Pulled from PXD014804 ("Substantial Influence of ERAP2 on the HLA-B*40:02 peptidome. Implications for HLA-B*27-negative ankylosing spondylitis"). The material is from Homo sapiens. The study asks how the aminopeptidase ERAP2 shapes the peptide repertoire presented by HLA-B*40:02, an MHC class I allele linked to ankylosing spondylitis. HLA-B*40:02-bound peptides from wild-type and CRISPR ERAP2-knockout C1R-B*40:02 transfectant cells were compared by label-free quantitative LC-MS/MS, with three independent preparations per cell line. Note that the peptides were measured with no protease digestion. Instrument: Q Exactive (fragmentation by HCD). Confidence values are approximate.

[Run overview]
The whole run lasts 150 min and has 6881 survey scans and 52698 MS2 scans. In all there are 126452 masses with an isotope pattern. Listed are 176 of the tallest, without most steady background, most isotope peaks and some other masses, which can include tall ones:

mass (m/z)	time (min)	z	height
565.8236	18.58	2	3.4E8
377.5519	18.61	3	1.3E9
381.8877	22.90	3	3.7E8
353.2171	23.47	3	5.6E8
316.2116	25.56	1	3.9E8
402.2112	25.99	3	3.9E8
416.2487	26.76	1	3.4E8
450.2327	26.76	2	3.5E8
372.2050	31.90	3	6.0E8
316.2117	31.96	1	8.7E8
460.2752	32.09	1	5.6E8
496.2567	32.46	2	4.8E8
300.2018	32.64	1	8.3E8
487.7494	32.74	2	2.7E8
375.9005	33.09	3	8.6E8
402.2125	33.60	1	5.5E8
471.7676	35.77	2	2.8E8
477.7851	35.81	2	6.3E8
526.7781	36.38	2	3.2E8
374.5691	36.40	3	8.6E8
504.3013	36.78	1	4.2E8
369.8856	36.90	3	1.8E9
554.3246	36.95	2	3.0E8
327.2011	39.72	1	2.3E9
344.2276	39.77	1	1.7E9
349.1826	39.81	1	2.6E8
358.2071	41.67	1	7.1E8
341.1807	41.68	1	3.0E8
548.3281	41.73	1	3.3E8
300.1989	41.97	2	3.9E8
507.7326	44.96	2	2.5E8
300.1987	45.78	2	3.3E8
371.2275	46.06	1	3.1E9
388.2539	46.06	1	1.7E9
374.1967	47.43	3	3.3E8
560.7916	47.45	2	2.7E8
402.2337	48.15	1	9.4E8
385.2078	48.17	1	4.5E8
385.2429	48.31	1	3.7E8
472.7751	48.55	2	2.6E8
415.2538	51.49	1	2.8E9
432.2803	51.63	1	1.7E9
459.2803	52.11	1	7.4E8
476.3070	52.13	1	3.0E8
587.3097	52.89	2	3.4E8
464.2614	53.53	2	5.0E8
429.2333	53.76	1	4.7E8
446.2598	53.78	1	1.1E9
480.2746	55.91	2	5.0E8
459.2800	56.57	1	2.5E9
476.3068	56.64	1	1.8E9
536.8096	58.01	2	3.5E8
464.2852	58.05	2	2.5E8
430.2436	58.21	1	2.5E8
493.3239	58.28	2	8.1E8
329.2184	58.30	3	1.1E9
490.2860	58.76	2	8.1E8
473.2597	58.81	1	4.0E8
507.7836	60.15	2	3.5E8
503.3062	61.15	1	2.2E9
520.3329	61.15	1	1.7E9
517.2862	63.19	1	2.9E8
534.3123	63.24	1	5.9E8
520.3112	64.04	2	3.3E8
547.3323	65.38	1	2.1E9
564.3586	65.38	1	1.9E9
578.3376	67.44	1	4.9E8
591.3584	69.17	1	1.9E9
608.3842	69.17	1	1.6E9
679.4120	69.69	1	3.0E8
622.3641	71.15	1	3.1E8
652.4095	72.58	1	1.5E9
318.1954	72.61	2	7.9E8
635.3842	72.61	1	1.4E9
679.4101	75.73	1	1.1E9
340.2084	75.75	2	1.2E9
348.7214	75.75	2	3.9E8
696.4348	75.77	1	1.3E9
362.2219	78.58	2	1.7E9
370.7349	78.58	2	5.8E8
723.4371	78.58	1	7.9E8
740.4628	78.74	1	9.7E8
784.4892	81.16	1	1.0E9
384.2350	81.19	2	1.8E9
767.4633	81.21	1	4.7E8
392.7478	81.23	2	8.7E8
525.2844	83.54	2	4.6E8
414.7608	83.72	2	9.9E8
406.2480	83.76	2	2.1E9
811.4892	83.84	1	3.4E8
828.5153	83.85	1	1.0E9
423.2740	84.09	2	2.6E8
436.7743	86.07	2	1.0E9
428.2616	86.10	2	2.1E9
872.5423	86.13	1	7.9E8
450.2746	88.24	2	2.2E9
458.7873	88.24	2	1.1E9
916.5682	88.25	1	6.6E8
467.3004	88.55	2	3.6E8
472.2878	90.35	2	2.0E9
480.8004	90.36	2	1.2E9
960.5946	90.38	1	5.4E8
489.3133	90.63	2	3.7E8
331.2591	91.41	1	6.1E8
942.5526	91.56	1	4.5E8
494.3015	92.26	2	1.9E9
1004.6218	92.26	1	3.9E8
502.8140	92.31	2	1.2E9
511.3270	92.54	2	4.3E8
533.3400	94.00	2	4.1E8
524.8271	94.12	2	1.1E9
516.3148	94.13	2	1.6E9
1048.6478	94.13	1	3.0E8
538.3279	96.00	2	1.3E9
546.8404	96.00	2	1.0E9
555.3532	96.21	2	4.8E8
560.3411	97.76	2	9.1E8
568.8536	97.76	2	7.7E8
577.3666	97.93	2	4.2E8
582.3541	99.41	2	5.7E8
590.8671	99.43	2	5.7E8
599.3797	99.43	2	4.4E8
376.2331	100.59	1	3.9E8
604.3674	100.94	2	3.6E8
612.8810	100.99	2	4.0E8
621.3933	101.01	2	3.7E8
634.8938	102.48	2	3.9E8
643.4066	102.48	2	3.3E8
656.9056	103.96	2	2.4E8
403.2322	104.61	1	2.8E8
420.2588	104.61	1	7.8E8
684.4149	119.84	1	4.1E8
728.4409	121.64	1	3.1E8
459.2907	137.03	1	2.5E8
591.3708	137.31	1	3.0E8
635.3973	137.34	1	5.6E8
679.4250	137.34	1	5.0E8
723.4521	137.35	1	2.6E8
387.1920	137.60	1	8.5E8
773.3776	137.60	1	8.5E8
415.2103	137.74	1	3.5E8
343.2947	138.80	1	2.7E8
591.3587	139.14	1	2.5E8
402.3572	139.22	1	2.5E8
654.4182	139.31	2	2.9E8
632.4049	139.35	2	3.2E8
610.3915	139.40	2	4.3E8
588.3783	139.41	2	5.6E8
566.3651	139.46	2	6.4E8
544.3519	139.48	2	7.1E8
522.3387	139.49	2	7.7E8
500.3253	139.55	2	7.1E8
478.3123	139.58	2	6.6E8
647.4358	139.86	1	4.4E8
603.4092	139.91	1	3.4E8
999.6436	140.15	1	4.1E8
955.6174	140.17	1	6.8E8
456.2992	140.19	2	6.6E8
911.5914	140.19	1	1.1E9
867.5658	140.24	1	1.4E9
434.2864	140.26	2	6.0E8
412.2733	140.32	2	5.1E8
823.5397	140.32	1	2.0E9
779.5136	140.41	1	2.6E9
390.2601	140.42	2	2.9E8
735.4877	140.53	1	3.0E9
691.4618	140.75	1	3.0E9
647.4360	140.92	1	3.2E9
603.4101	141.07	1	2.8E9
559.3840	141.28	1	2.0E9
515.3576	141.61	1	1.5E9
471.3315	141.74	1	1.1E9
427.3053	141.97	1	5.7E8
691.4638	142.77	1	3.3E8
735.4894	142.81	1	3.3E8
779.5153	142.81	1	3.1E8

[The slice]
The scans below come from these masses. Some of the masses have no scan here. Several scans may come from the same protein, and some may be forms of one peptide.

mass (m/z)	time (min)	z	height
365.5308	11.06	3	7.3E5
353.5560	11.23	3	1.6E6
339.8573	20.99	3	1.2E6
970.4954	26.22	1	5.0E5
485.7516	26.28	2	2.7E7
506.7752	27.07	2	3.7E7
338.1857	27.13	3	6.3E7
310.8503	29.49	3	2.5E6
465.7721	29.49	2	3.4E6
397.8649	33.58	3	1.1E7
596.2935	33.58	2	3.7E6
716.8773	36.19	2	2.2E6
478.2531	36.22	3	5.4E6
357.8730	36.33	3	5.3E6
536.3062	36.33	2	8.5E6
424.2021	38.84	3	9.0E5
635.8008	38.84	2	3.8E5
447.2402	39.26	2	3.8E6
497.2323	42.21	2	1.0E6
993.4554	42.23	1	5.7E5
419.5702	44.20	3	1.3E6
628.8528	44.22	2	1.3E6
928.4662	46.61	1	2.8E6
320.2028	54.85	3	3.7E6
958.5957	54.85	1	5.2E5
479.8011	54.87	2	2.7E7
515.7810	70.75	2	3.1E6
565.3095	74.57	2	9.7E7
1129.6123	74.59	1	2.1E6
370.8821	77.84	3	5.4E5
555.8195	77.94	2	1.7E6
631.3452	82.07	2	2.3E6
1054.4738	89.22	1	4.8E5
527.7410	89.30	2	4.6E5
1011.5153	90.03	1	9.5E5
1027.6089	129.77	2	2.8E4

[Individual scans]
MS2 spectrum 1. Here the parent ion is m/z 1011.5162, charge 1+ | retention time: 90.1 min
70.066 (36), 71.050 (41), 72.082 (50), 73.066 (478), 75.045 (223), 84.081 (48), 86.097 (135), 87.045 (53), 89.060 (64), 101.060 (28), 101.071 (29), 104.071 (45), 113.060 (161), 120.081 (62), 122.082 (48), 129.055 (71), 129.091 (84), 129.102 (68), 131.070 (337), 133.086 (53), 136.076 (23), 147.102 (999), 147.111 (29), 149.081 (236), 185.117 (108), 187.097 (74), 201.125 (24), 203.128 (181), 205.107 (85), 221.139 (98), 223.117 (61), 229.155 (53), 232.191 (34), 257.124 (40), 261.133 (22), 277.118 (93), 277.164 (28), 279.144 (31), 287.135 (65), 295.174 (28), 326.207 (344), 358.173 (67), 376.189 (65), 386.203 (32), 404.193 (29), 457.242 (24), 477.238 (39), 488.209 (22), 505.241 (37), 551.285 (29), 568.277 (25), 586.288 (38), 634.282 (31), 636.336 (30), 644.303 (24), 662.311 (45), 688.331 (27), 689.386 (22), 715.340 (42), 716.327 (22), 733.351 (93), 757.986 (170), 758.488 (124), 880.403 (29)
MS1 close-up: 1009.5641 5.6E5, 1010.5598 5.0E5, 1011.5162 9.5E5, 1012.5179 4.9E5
Candidate peptides:
  FEVTGQAFL (high)
From: tRNA pseudouridine(38/39) synthase (PUS3, Q9BZE2)
Fragment assignments: 86.097 immonium L/I, 277.118 b2, 733.351 b7, 376.189 b3, 120.081 immonium F, 72.082 immonium V, 662.311 b6, 715.340 b7-H2O, 477.238 b4, 636.336 y6, 880.403 b8, 101.071 immonium Q, 644.303 b6-H2O, 716.327 b7-NH3

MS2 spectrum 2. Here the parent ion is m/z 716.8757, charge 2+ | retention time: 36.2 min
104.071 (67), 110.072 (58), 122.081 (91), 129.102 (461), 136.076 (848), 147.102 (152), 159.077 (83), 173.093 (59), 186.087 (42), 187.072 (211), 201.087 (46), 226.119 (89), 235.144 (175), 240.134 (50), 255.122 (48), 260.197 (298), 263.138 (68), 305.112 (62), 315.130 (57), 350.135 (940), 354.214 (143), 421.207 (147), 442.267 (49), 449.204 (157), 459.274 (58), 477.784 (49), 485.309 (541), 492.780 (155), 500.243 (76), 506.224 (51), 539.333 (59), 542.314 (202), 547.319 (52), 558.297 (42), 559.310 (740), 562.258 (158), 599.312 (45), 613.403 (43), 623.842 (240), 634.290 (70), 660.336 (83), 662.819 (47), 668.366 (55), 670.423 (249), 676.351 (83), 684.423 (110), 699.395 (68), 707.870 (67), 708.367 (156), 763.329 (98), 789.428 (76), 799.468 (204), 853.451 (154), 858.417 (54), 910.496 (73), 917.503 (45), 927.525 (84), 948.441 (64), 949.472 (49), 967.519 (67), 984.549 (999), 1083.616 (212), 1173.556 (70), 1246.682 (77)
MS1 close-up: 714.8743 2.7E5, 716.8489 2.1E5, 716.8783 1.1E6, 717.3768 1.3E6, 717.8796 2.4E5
Candidate peptides:
  GEYVGQEGKPQKL (very high)
From: EKC/KEOPS complex subunit GON7 (GON7, Q9BXV9)
Fragment assignments: 984.549 y9, 350.135 b3, 136.076 immonium Y, 485.309 y4, 260.197 y2, 670.423 y6, 623.842 y11^2+, 1083.616 y10, 187.072 b2, 799.468 y7, 542.314 y10^2+, 235.144 internal-YV-CO, 449.204 b4, 708.367 precursor-NH3^2+, 492.780 y9^2+, 421.207 a4, 354.214 internal-KPQ, 763.329 b7, 226.119 internal-PQ, 927.525 y8, 159.077 a2, 1246.682 y11, 910.496 y8-NH3, 1173.556 b11, 634.290 b6, 263.138 internal-YV, 707.870 precursor-H2O^2+, 967.519 y9-NH3, 948.441 b9, 315.130 internal-GQE, 506.224 b5, 613.403 y5, 186.087 internal-GQ

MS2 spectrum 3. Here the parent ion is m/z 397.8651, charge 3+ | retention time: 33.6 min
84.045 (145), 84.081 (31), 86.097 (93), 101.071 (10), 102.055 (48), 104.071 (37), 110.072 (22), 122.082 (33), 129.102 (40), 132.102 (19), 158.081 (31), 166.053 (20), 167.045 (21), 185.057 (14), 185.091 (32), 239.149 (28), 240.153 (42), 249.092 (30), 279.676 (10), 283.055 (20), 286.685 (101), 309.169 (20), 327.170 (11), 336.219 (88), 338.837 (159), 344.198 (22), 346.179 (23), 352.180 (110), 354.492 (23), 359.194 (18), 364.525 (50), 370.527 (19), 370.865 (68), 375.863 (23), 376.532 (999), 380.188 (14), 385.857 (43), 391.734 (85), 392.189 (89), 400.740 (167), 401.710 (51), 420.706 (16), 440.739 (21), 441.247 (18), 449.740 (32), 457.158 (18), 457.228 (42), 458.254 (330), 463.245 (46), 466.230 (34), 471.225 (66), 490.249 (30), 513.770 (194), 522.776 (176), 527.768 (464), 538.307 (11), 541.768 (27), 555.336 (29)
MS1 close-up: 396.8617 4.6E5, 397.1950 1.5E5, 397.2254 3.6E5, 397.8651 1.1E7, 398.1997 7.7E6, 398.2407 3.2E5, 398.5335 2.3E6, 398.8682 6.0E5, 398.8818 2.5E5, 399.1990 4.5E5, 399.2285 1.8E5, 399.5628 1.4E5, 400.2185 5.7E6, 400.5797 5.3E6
Candidate peptides:
  M[+15.9949]EDEVQRRL (very high)
From: Phenylalanine--tRNA ligase alpha subunit (FARSA, Q9Y285)
Fragment assignments: 376.532 precursor-CH4SO^3+, 458.254 y7^2+, 513.770 y8-H2O^2+, 522.776 y8^2+, 400.740 y6^2+, 84.045 immonium E-H2O, 286.685 y4^2+, 86.097 immonium L/I, 392.189 precursor-NH3^3+, 336.219 y5^2+, 391.734 y6-H2O^2+, 102.055 immonium E, 449.740 y7-NH3^2+, 249.092 a2, 555.336 y4-NH3, 132.102 y1, 457.158 b4-CH4SO, 101.071 immonium Q

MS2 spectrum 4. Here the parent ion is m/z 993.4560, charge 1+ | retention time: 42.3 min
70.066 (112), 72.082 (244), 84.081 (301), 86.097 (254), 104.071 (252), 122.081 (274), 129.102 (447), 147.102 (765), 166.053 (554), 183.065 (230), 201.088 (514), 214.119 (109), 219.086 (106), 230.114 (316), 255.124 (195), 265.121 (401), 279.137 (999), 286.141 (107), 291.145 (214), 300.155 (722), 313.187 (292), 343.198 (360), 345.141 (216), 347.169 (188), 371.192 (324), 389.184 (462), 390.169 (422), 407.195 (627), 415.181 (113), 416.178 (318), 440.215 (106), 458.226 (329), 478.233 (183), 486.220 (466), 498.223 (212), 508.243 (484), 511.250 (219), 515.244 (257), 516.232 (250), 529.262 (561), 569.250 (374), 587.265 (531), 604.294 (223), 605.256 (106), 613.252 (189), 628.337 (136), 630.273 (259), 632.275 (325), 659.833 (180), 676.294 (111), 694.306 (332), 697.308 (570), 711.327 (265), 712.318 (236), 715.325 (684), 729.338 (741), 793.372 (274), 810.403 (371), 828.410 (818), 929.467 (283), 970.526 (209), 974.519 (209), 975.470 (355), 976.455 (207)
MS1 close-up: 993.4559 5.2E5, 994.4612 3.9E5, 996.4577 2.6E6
Candidate peptides:
  AEVADTQLM[+15.9949] (very high)
From: DENN domain-containing protein 10 (DENND10, Q8TCE6)
Fragment assignments: 279.137 y2, 828.410 b8, 300.155 b3, 715.325 b7, 407.195 y3, 697.308 b7-H2O, 166.053 y1, 587.265 b6, 201.088 b2, 508.243 y4, 486.220 b5, 389.184 y3-H2O, 569.250 b6-H2O, 810.403 b8-H2O, 343.198 a4, 694.306 y6, 458.226 a5, 371.192 b4, 416.178 internal-ADTQ, 230.114 internal-TQ, 793.372 y7, 86.097 immonium L/I, 72.082 immonium V, 345.141 internal-DTQ, 415.181 internal-EVAD, 676.294 y6-H2O, 286.141 internal-VAD, 605.256 y5-H2O

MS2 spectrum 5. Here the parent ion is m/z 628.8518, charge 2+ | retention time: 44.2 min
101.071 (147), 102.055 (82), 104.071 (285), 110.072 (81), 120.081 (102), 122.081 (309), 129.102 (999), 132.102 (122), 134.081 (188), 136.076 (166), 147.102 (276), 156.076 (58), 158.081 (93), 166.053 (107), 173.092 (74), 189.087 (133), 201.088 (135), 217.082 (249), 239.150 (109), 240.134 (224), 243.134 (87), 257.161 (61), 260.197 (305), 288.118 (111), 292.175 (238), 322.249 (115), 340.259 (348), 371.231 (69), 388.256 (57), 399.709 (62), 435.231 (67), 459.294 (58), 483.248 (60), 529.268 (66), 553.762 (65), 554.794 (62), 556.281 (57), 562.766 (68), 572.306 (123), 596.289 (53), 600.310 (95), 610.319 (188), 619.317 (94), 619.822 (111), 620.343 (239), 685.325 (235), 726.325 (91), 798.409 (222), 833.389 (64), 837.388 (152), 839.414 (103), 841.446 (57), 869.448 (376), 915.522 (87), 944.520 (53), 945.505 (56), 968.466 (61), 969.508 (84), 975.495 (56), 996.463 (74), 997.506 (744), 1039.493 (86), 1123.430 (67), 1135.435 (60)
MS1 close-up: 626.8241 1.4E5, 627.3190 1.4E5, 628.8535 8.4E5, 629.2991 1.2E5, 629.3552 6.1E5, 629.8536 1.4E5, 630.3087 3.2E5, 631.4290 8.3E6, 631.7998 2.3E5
Candidate peptides:
  REAQAELAQKL (very high)
From: NEDD4-binding protein 3 (N4BP3, O15049)
Fragment assignments: 997.506 b9, 869.448 b8, 260.197 y2, 620.343 precursor-NH3^2+, 685.325 b6, 798.409 b7, 101.071 immonium Q, 132.102 y1, 969.508 a9, 102.055 immonium E, 371.231 y3-NH3, 435.231 b8^2+, 399.709 b7^2+, 554.794 b10-NH3^2+, 459.294 y4, 556.281 b5, 388.256 y3

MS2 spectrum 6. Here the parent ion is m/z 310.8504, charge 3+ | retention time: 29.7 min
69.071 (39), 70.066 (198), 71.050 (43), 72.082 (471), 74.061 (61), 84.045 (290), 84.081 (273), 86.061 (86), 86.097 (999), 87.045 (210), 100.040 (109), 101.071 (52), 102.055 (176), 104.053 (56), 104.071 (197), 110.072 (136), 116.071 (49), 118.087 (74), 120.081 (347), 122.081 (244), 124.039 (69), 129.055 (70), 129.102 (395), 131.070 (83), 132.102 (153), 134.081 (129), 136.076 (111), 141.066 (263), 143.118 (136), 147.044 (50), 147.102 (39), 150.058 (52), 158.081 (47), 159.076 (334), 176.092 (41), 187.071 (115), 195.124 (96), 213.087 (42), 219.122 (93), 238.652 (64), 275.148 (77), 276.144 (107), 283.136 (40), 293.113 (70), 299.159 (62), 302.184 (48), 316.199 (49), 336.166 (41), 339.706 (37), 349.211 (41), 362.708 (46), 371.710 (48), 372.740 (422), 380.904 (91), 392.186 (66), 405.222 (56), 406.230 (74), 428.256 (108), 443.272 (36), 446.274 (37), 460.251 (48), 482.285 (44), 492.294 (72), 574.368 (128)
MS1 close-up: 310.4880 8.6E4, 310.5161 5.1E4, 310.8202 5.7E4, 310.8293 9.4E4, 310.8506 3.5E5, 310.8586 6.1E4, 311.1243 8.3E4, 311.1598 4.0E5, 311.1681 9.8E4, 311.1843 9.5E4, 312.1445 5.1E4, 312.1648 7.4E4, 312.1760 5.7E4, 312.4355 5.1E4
Candidate peptides:
  GEGLKRSAL (high)
From: IQ motif and SEC7 domain-containing protein 1 (IQSEC1, Q6DN90)
Fragment assignments: 86.097 immonium L/I, 372.740 y7^2+, 159.076 a2, 84.045 immonium E-H2O, 84.081 immonium K-NH3, 102.055 immonium E, 132.102 y1, 574.368 y5, 187.071 b2, 446.274 y4, 443.272 internal-KRSA

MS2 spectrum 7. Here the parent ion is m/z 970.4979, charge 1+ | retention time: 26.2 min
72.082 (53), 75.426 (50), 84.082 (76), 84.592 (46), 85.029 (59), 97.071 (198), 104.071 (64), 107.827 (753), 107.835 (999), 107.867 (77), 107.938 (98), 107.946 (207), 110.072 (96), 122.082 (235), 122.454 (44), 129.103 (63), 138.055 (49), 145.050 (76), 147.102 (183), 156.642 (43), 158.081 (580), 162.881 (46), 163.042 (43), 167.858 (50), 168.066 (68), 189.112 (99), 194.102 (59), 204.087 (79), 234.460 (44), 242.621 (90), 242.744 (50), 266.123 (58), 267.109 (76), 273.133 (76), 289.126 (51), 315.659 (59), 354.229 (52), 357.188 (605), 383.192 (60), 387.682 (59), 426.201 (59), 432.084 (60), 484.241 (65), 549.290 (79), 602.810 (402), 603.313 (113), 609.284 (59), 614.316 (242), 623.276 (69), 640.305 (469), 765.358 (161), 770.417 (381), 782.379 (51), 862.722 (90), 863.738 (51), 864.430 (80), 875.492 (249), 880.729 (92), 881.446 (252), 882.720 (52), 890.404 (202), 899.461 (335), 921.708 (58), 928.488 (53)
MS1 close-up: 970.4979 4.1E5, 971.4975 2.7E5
Candidate peptides:
  AERPGEAAVA (very high)
From: Myristoylated alanine-rich C-kinase substrate (MARCKS, P29966)
Fragment assignments: 357.188 b3, 640.305 b6, 770.417 y8, 899.461 y9, 881.446 b9, 614.316 y7, 765.358 b8-NH3, 623.276 b6-NH3, 426.201 internal-PGEAA, 72.082 immonium V, 782.379 b8

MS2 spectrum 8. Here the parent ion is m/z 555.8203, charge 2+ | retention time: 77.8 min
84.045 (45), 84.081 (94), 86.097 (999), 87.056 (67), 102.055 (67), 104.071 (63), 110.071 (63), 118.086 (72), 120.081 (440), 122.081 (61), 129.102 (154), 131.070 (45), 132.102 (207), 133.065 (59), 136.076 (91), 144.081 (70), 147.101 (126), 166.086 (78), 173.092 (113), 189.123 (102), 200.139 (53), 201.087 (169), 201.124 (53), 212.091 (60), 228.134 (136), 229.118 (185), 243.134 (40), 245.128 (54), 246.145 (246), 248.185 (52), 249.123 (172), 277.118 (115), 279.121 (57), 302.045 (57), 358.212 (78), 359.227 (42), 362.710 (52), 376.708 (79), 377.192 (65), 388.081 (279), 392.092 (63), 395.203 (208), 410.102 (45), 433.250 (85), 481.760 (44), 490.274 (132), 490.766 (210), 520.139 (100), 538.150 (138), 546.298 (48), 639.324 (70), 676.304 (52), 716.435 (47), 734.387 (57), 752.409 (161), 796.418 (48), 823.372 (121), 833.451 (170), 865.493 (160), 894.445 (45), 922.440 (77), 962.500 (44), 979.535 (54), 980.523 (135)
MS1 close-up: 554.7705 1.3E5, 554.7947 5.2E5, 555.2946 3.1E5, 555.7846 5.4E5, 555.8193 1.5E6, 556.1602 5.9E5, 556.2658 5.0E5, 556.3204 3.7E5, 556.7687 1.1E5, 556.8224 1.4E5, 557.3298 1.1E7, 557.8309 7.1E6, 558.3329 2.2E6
Candidate peptides:
  KEHPFILNL (very high)
From: Probable ATP-dependent RNA helicase DDX59 (DDX59, Q5T1V6)
Fragment assignments: 86.097 immonium L/I, 120.081 immonium F, 246.145 y2, 395.203 b3, 132.102 y1, 229.118 y2-NH3, 752.409 b6, 865.493 b7, 228.134 y2-H2O, 490.274 b8^2+, 84.081 immonium K-NH3, 433.250 b7^2+, 376.708 b6^2+, 358.212 internal-PFI, 639.324 b5, 102.055 immonium E, 87.056 immonium N, 377.192 b3-H2O, 110.071 immonium H, 979.535 b8, 245.128 internal-PF, 716.435 y6, 84.045 immonium E-H2O, 481.760 b8-NH3^2+, 359.227 y3

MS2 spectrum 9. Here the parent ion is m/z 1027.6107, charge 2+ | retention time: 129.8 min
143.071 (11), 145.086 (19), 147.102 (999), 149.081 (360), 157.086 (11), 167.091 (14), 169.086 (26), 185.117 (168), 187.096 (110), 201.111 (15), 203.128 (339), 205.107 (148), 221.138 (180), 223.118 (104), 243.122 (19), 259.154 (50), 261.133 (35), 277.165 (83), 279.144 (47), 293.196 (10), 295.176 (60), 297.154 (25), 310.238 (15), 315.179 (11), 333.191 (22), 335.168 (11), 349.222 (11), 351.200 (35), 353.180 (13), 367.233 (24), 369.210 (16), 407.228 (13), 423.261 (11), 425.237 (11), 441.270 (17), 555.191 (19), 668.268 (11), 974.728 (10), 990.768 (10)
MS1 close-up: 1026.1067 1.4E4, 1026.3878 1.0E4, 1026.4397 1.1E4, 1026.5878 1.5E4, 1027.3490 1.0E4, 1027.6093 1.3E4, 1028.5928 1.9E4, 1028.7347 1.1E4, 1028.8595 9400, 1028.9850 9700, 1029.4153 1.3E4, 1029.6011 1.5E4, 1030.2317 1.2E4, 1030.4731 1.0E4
Candidate peptides: unknown

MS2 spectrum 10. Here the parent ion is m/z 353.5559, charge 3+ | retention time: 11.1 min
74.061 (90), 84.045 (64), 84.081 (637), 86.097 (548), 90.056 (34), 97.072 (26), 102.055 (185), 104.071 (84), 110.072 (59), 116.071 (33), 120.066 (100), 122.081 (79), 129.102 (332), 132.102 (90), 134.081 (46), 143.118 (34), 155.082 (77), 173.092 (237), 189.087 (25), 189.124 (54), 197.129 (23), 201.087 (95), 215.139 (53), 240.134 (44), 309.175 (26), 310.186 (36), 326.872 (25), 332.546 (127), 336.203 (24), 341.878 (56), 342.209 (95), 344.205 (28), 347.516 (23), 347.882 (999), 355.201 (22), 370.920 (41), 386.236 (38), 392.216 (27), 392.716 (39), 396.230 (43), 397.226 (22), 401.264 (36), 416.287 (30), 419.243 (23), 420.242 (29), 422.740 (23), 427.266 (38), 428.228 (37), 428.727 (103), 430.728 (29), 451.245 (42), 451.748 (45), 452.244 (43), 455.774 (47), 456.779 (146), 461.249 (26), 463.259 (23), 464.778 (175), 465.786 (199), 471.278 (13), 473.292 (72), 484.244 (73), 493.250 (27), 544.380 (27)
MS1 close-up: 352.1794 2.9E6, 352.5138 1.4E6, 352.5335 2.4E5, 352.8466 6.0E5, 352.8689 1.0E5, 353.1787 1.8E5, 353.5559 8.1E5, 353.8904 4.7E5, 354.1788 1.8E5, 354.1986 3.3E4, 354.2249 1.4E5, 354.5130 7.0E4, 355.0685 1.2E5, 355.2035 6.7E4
Candidate peptides:
  KEKEKKVGL (very high)
From: DDB1- and CUL4-associated factor 8 (DCAF8, Q5TAQ9)
Fragment assignments: 347.882 precursor-NH3^3+, 84.081 immonium K-NH3, 86.097 immonium L/I, 465.786 y8^2+, 102.055 immonium E, 456.779 y8-H2O^2+, 132.102 y1, 84.045 immonium E-H2O, 189.124 y2, 455.774 b8-NH3^2+, 240.134 b2-H2O, 386.236 b3, 427.266 b7-NH3^2+, 401.264 y7^2+, 416.287 y4, 544.380 y5

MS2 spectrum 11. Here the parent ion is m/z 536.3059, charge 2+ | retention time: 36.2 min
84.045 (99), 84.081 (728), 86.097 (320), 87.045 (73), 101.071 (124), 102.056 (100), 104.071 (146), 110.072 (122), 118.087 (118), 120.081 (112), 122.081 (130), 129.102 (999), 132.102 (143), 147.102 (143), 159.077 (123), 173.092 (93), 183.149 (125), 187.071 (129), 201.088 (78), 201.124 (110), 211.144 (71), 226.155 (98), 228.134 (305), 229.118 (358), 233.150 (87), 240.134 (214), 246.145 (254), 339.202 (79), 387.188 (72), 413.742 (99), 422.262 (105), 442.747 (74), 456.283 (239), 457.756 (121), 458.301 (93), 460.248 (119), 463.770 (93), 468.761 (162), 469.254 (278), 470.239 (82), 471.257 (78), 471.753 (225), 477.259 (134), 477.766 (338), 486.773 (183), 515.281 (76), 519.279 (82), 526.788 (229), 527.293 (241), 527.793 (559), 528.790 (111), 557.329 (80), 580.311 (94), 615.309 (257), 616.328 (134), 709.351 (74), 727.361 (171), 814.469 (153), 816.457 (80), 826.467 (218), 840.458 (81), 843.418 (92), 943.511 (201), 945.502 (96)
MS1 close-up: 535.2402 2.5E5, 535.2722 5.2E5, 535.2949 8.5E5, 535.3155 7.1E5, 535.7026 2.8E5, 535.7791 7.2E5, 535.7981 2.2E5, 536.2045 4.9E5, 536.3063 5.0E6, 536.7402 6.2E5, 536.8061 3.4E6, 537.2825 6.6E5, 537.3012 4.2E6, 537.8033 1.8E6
Candidate peptides:
  KEEKTPLQV (very high)
From: 26S proteasome non-ATPase regulatory subunit 10 (PSMD10, O75832)
Fragment assignments: 84.081 immonium K-NH3, 527.793 precursor-NH3^2+, 229.118 y2-NH3, 477.766 b8^2+, 86.097 immonium L/I, 228.134 y2-H2O, 469.254 b8-NH3^2+, 246.145 y2, 456.283 y4, 826.467 b7, 240.134 b2-H2O, 943.511 y8, 468.761 b8-H2O^2+, 814.469 y7, 616.328 b5, 101.071 immonium Q, 118.087 y1, 102.056 immonium E, 413.742 b7^2+, 84.045 immonium E-H2O, 557.329 y5, 339.202 internal-PLQ, 515.281 b4, 387.188 b3

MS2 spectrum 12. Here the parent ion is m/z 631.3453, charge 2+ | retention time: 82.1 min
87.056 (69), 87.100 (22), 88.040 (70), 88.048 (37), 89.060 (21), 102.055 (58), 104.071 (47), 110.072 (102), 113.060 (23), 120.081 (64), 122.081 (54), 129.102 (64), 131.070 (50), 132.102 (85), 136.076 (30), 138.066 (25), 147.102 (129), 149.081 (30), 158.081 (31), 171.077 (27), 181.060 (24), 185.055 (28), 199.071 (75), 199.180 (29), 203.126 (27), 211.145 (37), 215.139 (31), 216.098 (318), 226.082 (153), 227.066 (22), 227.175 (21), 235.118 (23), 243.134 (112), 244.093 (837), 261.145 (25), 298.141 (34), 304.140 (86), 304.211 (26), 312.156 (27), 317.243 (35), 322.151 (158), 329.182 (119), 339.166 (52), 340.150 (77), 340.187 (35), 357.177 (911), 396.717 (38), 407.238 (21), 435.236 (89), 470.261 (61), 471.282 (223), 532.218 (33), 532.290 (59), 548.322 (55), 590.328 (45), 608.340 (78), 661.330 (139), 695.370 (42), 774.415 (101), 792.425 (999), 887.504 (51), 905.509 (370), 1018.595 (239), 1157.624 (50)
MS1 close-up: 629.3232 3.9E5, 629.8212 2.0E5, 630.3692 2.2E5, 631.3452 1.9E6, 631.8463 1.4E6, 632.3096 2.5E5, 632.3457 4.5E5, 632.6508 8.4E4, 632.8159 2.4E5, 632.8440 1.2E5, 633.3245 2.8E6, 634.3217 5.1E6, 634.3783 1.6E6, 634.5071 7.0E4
Candidate peptides:
  NELLPSHPLEL (very high)
From: Proteasome maturation protein (POMP, Q9Y244)
Fragment assignments: 792.425 y7, 357.177 b3, 244.093 b2, 905.509 y8, 216.098 a2, 1018.595 y9, 471.282 y4, 322.151 internal-PSH, 226.082 b2-H2O, 661.330 internal-PSHPLE, 329.182 a3, 243.134 y2-H2O, 110.072 immonium H, 774.415 y7-H2O, 435.236 internal-LPSH, 304.140 internal-PSH-H2O, 132.102 y1, 608.340 y5, 340.150 b3-NH3, 87.056 a1, 470.261 b4, 532.290 internal-PSHPL, 102.055 immonium E, 339.166 b3-H2O, 887.504 y8-H2O, 590.328 y5-H2O, 695.370 y6, 396.717 y7^2+, 211.145 internal-LP, 340.187 internal-PLE, 199.180 internal-LL-CO, 261.145 y2, 235.118 internal-HP, 227.066 b2-NH3, 227.175 internal-LL

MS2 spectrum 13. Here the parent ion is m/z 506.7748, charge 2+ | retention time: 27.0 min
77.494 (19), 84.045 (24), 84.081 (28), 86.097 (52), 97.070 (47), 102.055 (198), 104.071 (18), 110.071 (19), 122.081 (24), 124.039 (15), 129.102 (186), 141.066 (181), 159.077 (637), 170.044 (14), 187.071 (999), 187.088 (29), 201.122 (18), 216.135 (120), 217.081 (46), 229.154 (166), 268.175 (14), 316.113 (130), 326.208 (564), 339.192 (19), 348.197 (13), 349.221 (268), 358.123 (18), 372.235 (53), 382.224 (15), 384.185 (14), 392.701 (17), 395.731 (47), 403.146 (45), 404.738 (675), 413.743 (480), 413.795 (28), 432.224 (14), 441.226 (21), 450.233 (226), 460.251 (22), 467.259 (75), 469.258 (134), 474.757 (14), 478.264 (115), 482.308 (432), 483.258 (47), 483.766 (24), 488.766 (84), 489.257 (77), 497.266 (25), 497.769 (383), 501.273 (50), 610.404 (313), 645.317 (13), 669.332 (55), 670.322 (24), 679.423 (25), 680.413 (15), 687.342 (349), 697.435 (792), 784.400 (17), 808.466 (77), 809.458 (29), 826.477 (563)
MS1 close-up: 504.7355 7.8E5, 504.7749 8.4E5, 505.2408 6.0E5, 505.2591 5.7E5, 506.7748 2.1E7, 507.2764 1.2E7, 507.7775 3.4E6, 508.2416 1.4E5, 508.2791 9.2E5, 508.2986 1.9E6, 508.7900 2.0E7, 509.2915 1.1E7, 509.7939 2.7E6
Candidate peptides:
  GEESKRPPL (very high)
From: Cyclin-dependent kinase 2-interacting protein (CINP, Q9BW66)
Fragment assignments: 187.071 b2, 697.435 y6, 404.738 y7-H2O^2+, 159.077 a2, 326.208 y3, 826.477 y7, 413.743 y7^2+, 482.308 y4, 497.769 precursor-H2O^2+, 687.342 b6, 610.404 y5, 349.221 y6^2+, 102.055 immonium E, 229.154 y2, 469.258 y8-H2O^2+, 316.113 b3, 216.135 internal-SK, 478.264 y8^2+, 808.466 y7-H2O, 669.332 b6-H2O, 372.235 internal-SKR, 86.097 immonium L/I, 217.081 internal-ES, 403.146 b4, 809.458 y7-NH3, 84.081 immonium K-NH3, 679.423 y6-H2O, 84.045 immonium E-H2O, 670.322 b6-NH3, 441.226 b8^2+, 784.400 b7, 392.701 b7^2+, 680.413 y6-NH3, 432.224 b8-H2O^2+, 384.185 b7-NH3^2+

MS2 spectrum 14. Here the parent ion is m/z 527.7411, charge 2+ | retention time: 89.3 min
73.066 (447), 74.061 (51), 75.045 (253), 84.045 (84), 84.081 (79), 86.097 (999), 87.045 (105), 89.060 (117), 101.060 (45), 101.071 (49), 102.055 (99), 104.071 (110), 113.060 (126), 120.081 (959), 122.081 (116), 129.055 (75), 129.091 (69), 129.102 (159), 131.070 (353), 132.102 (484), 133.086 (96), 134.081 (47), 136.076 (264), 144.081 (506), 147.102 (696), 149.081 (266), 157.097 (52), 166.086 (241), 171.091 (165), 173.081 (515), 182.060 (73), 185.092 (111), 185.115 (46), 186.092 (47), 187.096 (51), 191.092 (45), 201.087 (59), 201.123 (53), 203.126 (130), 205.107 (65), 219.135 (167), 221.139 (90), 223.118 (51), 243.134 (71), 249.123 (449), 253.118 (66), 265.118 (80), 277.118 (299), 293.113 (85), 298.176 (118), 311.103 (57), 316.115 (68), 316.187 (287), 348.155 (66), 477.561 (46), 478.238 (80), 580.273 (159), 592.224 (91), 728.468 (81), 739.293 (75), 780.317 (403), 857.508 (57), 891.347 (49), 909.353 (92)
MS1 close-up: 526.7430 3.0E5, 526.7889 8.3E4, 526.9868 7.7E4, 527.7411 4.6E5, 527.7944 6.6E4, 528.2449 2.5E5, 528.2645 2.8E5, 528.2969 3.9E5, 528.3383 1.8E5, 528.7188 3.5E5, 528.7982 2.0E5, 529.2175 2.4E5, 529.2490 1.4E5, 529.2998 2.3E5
Candidate peptides:
  FEAEDFPSL (very high)
From: Vasculin (GPBP1, Q86WP2)
Fragment assignments: 86.097 immonium L/I, 120.081 immonium F, 132.102 y1, 249.123 a2, 277.118 b2, 316.187 y3, 219.135 y2, 298.176 y3-H2O, 102.055 immonium E, 592.224 b5, 84.045 immonium E-H2O, 739.293 b6, 316.115 internal-AED, 348.155 b3, 201.123 y2-H2O

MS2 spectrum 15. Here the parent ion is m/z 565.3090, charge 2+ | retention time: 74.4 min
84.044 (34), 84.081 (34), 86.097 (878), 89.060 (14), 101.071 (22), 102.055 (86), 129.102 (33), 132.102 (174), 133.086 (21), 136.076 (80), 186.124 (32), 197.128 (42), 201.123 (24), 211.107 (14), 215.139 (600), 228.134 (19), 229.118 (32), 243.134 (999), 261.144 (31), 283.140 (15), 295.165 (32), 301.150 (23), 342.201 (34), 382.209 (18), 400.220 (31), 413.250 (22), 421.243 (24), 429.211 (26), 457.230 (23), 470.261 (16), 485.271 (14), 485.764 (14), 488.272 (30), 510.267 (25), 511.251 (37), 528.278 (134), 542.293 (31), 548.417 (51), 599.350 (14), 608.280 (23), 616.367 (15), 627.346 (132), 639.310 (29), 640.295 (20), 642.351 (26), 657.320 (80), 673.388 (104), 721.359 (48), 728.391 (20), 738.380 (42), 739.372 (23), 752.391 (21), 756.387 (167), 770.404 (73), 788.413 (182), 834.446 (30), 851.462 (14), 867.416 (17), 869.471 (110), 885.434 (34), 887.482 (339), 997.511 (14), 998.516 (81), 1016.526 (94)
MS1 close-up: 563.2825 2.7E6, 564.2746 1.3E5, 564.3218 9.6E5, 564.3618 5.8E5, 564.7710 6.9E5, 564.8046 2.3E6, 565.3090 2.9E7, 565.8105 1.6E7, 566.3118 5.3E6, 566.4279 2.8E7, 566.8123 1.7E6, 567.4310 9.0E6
Candidate peptides:
  IEVDGKQVEL (very high)
From: Transforming protein RhoA (RHOA, P61586) (or a close relative)
Fragment assignments: 243.134 b2, 86.097 immonium L/I, 215.139 a2, 887.482 y8, 788.413 y7, 132.102 y1, 869.471 b8, 673.388 y6, 1016.526 y9, 102.055 immonium E, 998.516 b9, 770.404 b7, 342.201 b3, 84.081 immonium K-NH3, 84.044 immonium E-H2O, 229.118 internal-EV, 186.124 internal-GK, 400.220 internal-VDGK, 261.144 y2, 488.272 y4, 429.211 internal-DGKQ, 642.351 b6, 201.123 internal-EV-CO, 301.150 internal-DGK, 457.230 b4, 101.071 immonium Q, 413.250 internal-GKQV, 752.391 b7-H2O, 228.134 internal-QV, 470.261 y4-H2O, 616.367 y5, 851.462 b8-H2O, 211.107 internal-EV-H2O, 485.271 internal-KQVE

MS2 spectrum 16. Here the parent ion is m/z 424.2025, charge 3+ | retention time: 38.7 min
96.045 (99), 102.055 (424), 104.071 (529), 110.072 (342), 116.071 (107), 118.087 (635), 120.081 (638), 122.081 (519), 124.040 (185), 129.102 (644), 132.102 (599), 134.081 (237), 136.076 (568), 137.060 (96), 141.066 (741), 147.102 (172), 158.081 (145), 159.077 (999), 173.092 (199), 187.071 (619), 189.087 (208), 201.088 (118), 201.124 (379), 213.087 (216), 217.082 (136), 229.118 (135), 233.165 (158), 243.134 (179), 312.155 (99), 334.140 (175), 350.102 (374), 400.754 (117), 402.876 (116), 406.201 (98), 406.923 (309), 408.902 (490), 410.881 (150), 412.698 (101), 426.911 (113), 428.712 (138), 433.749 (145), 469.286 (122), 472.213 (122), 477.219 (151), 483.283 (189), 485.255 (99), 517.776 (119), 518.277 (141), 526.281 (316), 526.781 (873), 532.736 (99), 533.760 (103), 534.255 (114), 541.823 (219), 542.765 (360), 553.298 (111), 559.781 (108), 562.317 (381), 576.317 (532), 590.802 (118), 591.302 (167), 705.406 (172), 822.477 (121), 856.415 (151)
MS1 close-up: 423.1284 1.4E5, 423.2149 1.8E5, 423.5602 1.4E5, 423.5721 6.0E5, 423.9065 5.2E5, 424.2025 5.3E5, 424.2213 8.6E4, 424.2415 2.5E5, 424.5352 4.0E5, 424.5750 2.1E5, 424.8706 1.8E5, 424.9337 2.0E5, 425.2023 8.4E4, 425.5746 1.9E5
Candidate peptides:
  GEDLTKNHDEL (high)
From: Reticulocalbin-1 (RCN1, Q15293)
Fragment assignments: 159.077 a2, 187.071 b2, 132.102 y1, 102.055 immonium E, 542.765 y9^2+, 110.072 immonium H, 243.134 y2-H2O, 856.415 y7, 428.712 y7^2+, 534.255 y9-NH3^2+, 533.760 y9-H2O^2+, 485.255 y8^2+

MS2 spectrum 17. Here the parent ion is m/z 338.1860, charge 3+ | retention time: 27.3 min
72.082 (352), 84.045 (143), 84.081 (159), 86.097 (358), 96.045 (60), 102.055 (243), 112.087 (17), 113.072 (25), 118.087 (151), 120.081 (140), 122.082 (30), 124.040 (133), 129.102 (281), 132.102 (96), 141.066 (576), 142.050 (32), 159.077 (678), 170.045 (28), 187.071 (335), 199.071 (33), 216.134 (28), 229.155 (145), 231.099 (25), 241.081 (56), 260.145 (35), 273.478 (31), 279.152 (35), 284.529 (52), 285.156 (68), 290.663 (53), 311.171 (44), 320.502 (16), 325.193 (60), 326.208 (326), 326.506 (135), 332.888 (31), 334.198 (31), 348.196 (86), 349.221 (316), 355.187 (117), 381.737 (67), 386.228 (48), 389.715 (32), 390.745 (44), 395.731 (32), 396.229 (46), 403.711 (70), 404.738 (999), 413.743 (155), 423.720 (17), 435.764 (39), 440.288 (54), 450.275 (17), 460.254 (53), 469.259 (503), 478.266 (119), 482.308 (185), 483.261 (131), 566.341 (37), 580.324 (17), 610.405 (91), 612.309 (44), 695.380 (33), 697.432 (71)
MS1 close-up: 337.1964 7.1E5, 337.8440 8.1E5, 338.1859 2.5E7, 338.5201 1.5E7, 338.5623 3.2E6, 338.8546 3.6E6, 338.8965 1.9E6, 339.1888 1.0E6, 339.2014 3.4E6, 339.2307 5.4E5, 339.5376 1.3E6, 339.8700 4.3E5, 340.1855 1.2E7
Same neutral mass as scan 13, in a different charge state and at about the same time. Recurring here: scan 13's y2, y3, y4, y5, y6, y6^2+, y7^2+ and y8^2+.
Candidate peptides:
  GEESKRPPL (very high)
From: Cyclin-dependent kinase 2-interacting protein (CINP, Q9BW66)
Fragment assignments: 404.738 y7-H2O^2+, 159.077 a2, 469.259 y8-H2O^2+, 86.097 immonium L/I, 187.071 b2, 326.208 y3, 349.221 y6^2+, 102.055 immonium E, 482.308 y4, 84.081 immonium K-NH3, 413.743 y7^2+, 229.155 y2, 84.045 immonium E-H2O, 478.266 y8^2+, 132.102 y1, 610.405 y5, 697.432 y6, 216.134 internal-SK, 112.087 immonium R-NH3

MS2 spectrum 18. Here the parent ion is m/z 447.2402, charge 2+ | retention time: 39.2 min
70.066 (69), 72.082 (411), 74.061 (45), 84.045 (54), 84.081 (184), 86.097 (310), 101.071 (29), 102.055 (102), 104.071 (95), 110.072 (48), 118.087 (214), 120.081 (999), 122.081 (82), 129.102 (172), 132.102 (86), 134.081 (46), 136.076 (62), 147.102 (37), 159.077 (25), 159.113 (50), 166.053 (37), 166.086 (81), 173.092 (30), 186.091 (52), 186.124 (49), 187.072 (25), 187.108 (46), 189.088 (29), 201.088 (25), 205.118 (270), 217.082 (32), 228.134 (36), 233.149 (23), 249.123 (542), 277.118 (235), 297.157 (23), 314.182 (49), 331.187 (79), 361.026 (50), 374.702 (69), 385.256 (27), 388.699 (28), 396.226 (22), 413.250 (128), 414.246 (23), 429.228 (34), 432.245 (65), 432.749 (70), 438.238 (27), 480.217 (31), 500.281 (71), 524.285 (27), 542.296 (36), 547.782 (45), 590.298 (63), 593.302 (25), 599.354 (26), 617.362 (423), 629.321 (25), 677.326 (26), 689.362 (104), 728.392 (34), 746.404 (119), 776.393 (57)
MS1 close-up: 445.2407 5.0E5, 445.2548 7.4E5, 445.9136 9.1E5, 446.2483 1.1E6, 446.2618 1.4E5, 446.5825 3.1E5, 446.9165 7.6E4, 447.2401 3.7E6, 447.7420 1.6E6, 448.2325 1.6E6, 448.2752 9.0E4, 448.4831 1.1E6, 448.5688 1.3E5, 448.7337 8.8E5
Candidate peptides:
  FEGKQVSV (very high)
From: IQ motif and SEC7 domain-containing protein 1 (IQSEC1, Q6DN90)
Fragment assignments: 120.081 immonium F, 249.123 a2, 617.362 y6, 72.082 immonium V, 205.118 y2, 277.118 b2, 118.087 y1, 84.081 immonium K-NH3, 413.250 internal-GKQV, 746.404 y7, 689.362 b6, 102.055 immonium E, 432.245 y4, 590.298 b5, 776.393 b7, 84.045 immonium E-H2O, 186.124 internal-GK, 314.182 internal-GKQ, 187.108 y2-H2O, 228.134 internal-QV, 728.392 y7-H2O, 101.071 immonium Q, 388.699 b7^2+, 438.238 precursor-H2O^2+, 599.354 y6-H2O, 159.077 internal-EG-CO, 187.072 internal-EG

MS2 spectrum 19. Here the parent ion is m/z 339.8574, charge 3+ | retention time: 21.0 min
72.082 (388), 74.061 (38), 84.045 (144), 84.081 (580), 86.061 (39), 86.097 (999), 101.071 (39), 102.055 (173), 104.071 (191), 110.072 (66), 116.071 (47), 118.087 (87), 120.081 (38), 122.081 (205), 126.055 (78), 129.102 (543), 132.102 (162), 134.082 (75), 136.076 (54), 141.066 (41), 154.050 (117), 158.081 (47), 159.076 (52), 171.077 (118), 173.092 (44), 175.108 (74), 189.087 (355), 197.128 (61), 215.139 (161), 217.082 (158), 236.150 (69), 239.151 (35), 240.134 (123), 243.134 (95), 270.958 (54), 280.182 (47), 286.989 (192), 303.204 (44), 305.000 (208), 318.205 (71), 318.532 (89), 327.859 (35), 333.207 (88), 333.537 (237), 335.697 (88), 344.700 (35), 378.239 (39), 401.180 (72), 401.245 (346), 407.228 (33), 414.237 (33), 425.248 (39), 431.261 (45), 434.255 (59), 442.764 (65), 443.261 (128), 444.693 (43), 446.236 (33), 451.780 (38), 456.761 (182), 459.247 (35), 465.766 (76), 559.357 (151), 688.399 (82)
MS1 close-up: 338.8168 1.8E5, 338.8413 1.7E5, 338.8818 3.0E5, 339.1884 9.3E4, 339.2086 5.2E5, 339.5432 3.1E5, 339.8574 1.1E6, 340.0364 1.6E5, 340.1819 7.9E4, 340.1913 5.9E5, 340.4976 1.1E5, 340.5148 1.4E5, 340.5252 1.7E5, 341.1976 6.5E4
Candidate peptides:
  SELEKQKGV (very high)
From: IQ motif and SEC7 domain-containing protein 1 (IQSEC1, Q6DN90)
Fragment assignments: 86.097 immonium L/I, 84.081 immonium K-NH3, 72.082 immonium V, 189.087 a2, 401.245 y7^2+, 456.761 y8-H2O^2+, 102.055 immonium E, 217.082 b2, 559.357 y5, 84.045 immonium E-H2O, 335.697 y6-H2O^2+, 118.087 y1, 688.399 y6, 465.766 y8^2+, 175.108 y2, 280.182 y5^2+, 431.261 y4, 303.204 y3, 101.071 immonium Q, 344.700 y6^2+, 414.237 y4-NH3

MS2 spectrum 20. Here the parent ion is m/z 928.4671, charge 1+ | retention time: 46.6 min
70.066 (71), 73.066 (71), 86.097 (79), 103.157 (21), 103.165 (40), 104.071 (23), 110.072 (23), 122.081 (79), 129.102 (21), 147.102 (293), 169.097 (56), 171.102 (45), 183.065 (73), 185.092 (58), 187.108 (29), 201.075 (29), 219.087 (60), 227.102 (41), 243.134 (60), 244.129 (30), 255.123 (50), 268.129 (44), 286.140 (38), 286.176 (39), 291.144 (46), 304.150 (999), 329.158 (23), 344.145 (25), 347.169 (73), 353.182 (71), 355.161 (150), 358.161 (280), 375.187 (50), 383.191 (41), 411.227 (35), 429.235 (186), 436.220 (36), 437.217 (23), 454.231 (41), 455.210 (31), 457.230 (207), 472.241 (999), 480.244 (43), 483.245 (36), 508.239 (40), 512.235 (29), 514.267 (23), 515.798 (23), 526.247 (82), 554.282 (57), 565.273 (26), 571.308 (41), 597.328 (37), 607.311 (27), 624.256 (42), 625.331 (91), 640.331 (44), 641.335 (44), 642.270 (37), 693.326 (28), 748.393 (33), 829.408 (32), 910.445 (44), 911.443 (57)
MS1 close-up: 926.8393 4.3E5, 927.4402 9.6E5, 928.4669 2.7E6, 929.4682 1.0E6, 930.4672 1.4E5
Candidate peptides:
  IEDVPAPST (very high)
From: Nuclear autoantigenic sperm protein (NASP, P49321)
Fragment assignments: 304.150 y3, 472.241 y5, 358.161 b3, 457.230 b4, 429.235 a4, 86.097 immonium L/I, 70.066 immonium P, 353.182 internal-PAPS, 243.134 b2, 185.092 internal-PS, 554.282 b5, 911.443 precursor-NH3, 169.097 internal-PA, 375.187 y4, 910.445 precursor-H2O, 571.308 y6, 383.191 internal-DVPA, 454.231 y5-H2O, 286.140 y3-H2O, 607.311 b6-H2O, 344.145 internal-EDV

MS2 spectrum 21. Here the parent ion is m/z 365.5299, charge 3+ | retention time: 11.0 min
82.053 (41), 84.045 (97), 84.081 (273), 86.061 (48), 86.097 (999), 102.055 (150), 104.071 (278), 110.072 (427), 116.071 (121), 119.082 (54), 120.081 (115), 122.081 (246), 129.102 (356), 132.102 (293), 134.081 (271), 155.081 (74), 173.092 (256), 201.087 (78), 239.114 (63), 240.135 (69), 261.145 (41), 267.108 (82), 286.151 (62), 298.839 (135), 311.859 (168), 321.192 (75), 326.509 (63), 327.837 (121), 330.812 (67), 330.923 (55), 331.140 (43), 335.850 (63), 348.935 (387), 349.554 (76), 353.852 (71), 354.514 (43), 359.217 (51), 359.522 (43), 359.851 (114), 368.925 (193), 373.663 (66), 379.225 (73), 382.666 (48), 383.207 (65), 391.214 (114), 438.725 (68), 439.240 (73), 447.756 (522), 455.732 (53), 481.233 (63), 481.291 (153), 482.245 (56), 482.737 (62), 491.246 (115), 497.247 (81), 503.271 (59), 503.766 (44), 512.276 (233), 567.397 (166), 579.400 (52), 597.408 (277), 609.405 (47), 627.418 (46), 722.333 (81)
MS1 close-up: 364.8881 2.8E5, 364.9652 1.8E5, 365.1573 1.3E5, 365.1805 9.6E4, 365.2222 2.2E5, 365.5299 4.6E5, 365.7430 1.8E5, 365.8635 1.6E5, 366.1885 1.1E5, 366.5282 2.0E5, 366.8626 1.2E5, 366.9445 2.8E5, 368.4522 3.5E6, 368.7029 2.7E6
Candidate peptides:
  REPNHNKSL (moderate)
  AEHQRRQGL (very low)
More than one peptide fits the precursor and some of the fragments.
From: Vasculin (GPBP1, Q86WP2), if the peptide is right
Fragment assignments (best match): 86.097 immonium L/I, 110.072 immonium H, 132.102 y1, 84.081 immonium K-NH3, 102.055 immonium E, 359.851 precursor-NH3^3+, 84.045 immonium E-H2O, 497.247 b4, 438.725 b7^2+, 383.207 b3, 286.151 b2, 482.245 b8^2+, 359.522 precursor-H2O^3+

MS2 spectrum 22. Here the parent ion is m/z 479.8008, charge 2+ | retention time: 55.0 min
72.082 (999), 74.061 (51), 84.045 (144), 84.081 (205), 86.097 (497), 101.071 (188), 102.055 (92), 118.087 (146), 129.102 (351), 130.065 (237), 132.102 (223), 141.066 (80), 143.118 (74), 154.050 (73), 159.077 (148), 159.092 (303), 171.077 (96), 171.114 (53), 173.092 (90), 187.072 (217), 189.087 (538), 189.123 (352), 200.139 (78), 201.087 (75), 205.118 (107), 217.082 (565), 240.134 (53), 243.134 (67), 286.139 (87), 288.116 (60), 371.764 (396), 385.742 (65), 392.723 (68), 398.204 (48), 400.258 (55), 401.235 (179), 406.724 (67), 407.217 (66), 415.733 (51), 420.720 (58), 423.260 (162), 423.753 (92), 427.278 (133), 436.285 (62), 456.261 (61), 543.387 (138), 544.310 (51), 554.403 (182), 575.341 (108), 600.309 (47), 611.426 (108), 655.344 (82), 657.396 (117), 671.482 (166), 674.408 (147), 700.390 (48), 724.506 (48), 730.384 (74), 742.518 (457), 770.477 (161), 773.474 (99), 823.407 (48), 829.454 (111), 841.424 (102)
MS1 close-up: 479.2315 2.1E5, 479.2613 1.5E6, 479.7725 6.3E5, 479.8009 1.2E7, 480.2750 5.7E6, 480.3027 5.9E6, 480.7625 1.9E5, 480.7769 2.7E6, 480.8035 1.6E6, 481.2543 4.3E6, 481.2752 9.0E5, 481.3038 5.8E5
Candidate peptides:
  SEAKKLLGL (very high)
From: Nuclear autoantigenic sperm protein (NASP, P49321)
Fragment assignments: 217.082 b2, 189.087 a2, 86.097 immonium L/I, 742.518 y7, 371.764 y7^2+, 189.123 y2, 132.102 y1, 84.081 immonium K-NH3, 671.482 y6, 770.477 b7, 84.045 immonium E-H2O, 543.387 y5, 427.278 y8-H2O^2+, 657.396 b6, 102.055 immonium E, 385.742 b7^2+, 436.285 y8^2+, 288.116 b3, 171.114 y2-H2O, 544.310 b5, 398.204 b4-H2O
Likely co-fragmented peptide: GEVVKELSV (2+), giving 118.087 y1, 187.072 b2, 205.118 y2, 286.139 b3, 575.341 y5, 674.408 y6, 773.474 y7

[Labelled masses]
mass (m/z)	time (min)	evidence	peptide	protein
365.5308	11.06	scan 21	REPNHNKSL (uncertain)	GPBP1, if the peptide is right
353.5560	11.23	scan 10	KEKEKKVGL	DCAF8
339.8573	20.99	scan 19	SELEKQKGV	IQSEC1
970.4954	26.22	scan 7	AERPGEAAVA	MARCKS
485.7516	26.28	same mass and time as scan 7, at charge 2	AERPGEAAVA	MARCKS
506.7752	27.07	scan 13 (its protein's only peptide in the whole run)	GEESKRPPL	CINP (rests on one peptide)
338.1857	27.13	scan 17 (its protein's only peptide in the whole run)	GEESKRPPL	CINP (rests on one peptide)
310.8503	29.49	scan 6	GEGLKRSAL	IQSEC1
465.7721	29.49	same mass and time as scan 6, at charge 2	GEGLKRSAL	IQSEC1
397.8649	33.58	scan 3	M[+15.9949]EDEVQRRL	FARSA
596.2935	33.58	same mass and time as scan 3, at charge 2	M[+15.9949]EDEVQRRL	FARSA
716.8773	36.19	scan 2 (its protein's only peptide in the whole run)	GEYVGQEGKPQKL	GON7 (rests on one peptide)
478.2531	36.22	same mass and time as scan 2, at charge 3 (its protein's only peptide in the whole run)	GEYVGQEGKPQKL	GON7 (rests on one peptide)
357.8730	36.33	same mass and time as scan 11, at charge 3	KEEKTPLQV	PSMD10
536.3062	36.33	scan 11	KEEKTPLQV	PSMD10
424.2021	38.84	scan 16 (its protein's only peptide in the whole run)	GEDLTKNHDEL	RCN1 (rests on one peptide)
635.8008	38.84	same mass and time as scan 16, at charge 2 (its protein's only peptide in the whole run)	GEDLTKNHDEL	RCN1 (rests on one peptide)
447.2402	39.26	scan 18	FEGKQVSV	IQSEC1
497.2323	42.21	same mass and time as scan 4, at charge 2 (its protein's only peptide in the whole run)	AEVADTQLM[+15.9949]	DENND10 (rests on one peptide)
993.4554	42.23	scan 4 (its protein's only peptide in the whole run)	AEVADTQLM[+15.9949]	DENND10 (rests on one peptide)
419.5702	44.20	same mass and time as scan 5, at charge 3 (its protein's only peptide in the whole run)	REAQAELAQKL	N4BP3 (rests on one peptide)
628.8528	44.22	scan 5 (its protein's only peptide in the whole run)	REAQAELAQKL	N4BP3 (rests on one peptide)
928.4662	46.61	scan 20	IEDVPAPST	NASP
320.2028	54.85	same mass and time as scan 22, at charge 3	SEAKKLLGL	NASP
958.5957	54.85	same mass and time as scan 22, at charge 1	SEAKKLLGL	NASP
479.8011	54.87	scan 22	SEAKKLLGL	NASP
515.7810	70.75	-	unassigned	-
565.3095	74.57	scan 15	IEVDGKQVEL	RHOA (or a close relative)
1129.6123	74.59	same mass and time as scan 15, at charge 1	IEVDGKQVEL	RHOA (or a close relative)
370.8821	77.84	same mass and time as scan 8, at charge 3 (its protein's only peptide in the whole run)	KEHPFILNL	DDX59 (rests on one peptide)
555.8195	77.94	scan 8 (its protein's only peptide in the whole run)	KEHPFILNL	DDX59 (rests on one peptide)
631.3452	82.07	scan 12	NELLPSHPLEL	POMP
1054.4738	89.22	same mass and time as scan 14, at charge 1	FEAEDFPSL	GPBP1
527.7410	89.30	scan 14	FEAEDFPSL	GPBP1
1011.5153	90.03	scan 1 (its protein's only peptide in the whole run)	FEVTGQAFL	PUS3 (rests on one peptide)
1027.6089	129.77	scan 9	unassigned	-

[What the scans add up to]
- Scans 6, 18 and 19: 3 peptides of IQ motif and SEC7 domain-containing protein 1 (IQSEC1, Q6DN90). These scans cover residues 192-199, 874-882 and 914-922 of its 963 residues.
- Scans 20 and 22: 2 peptides of Nuclear autoantigenic sperm protein (NASP, P49321). These scans cover residues 21-29 and 41-49 of its 788 residues.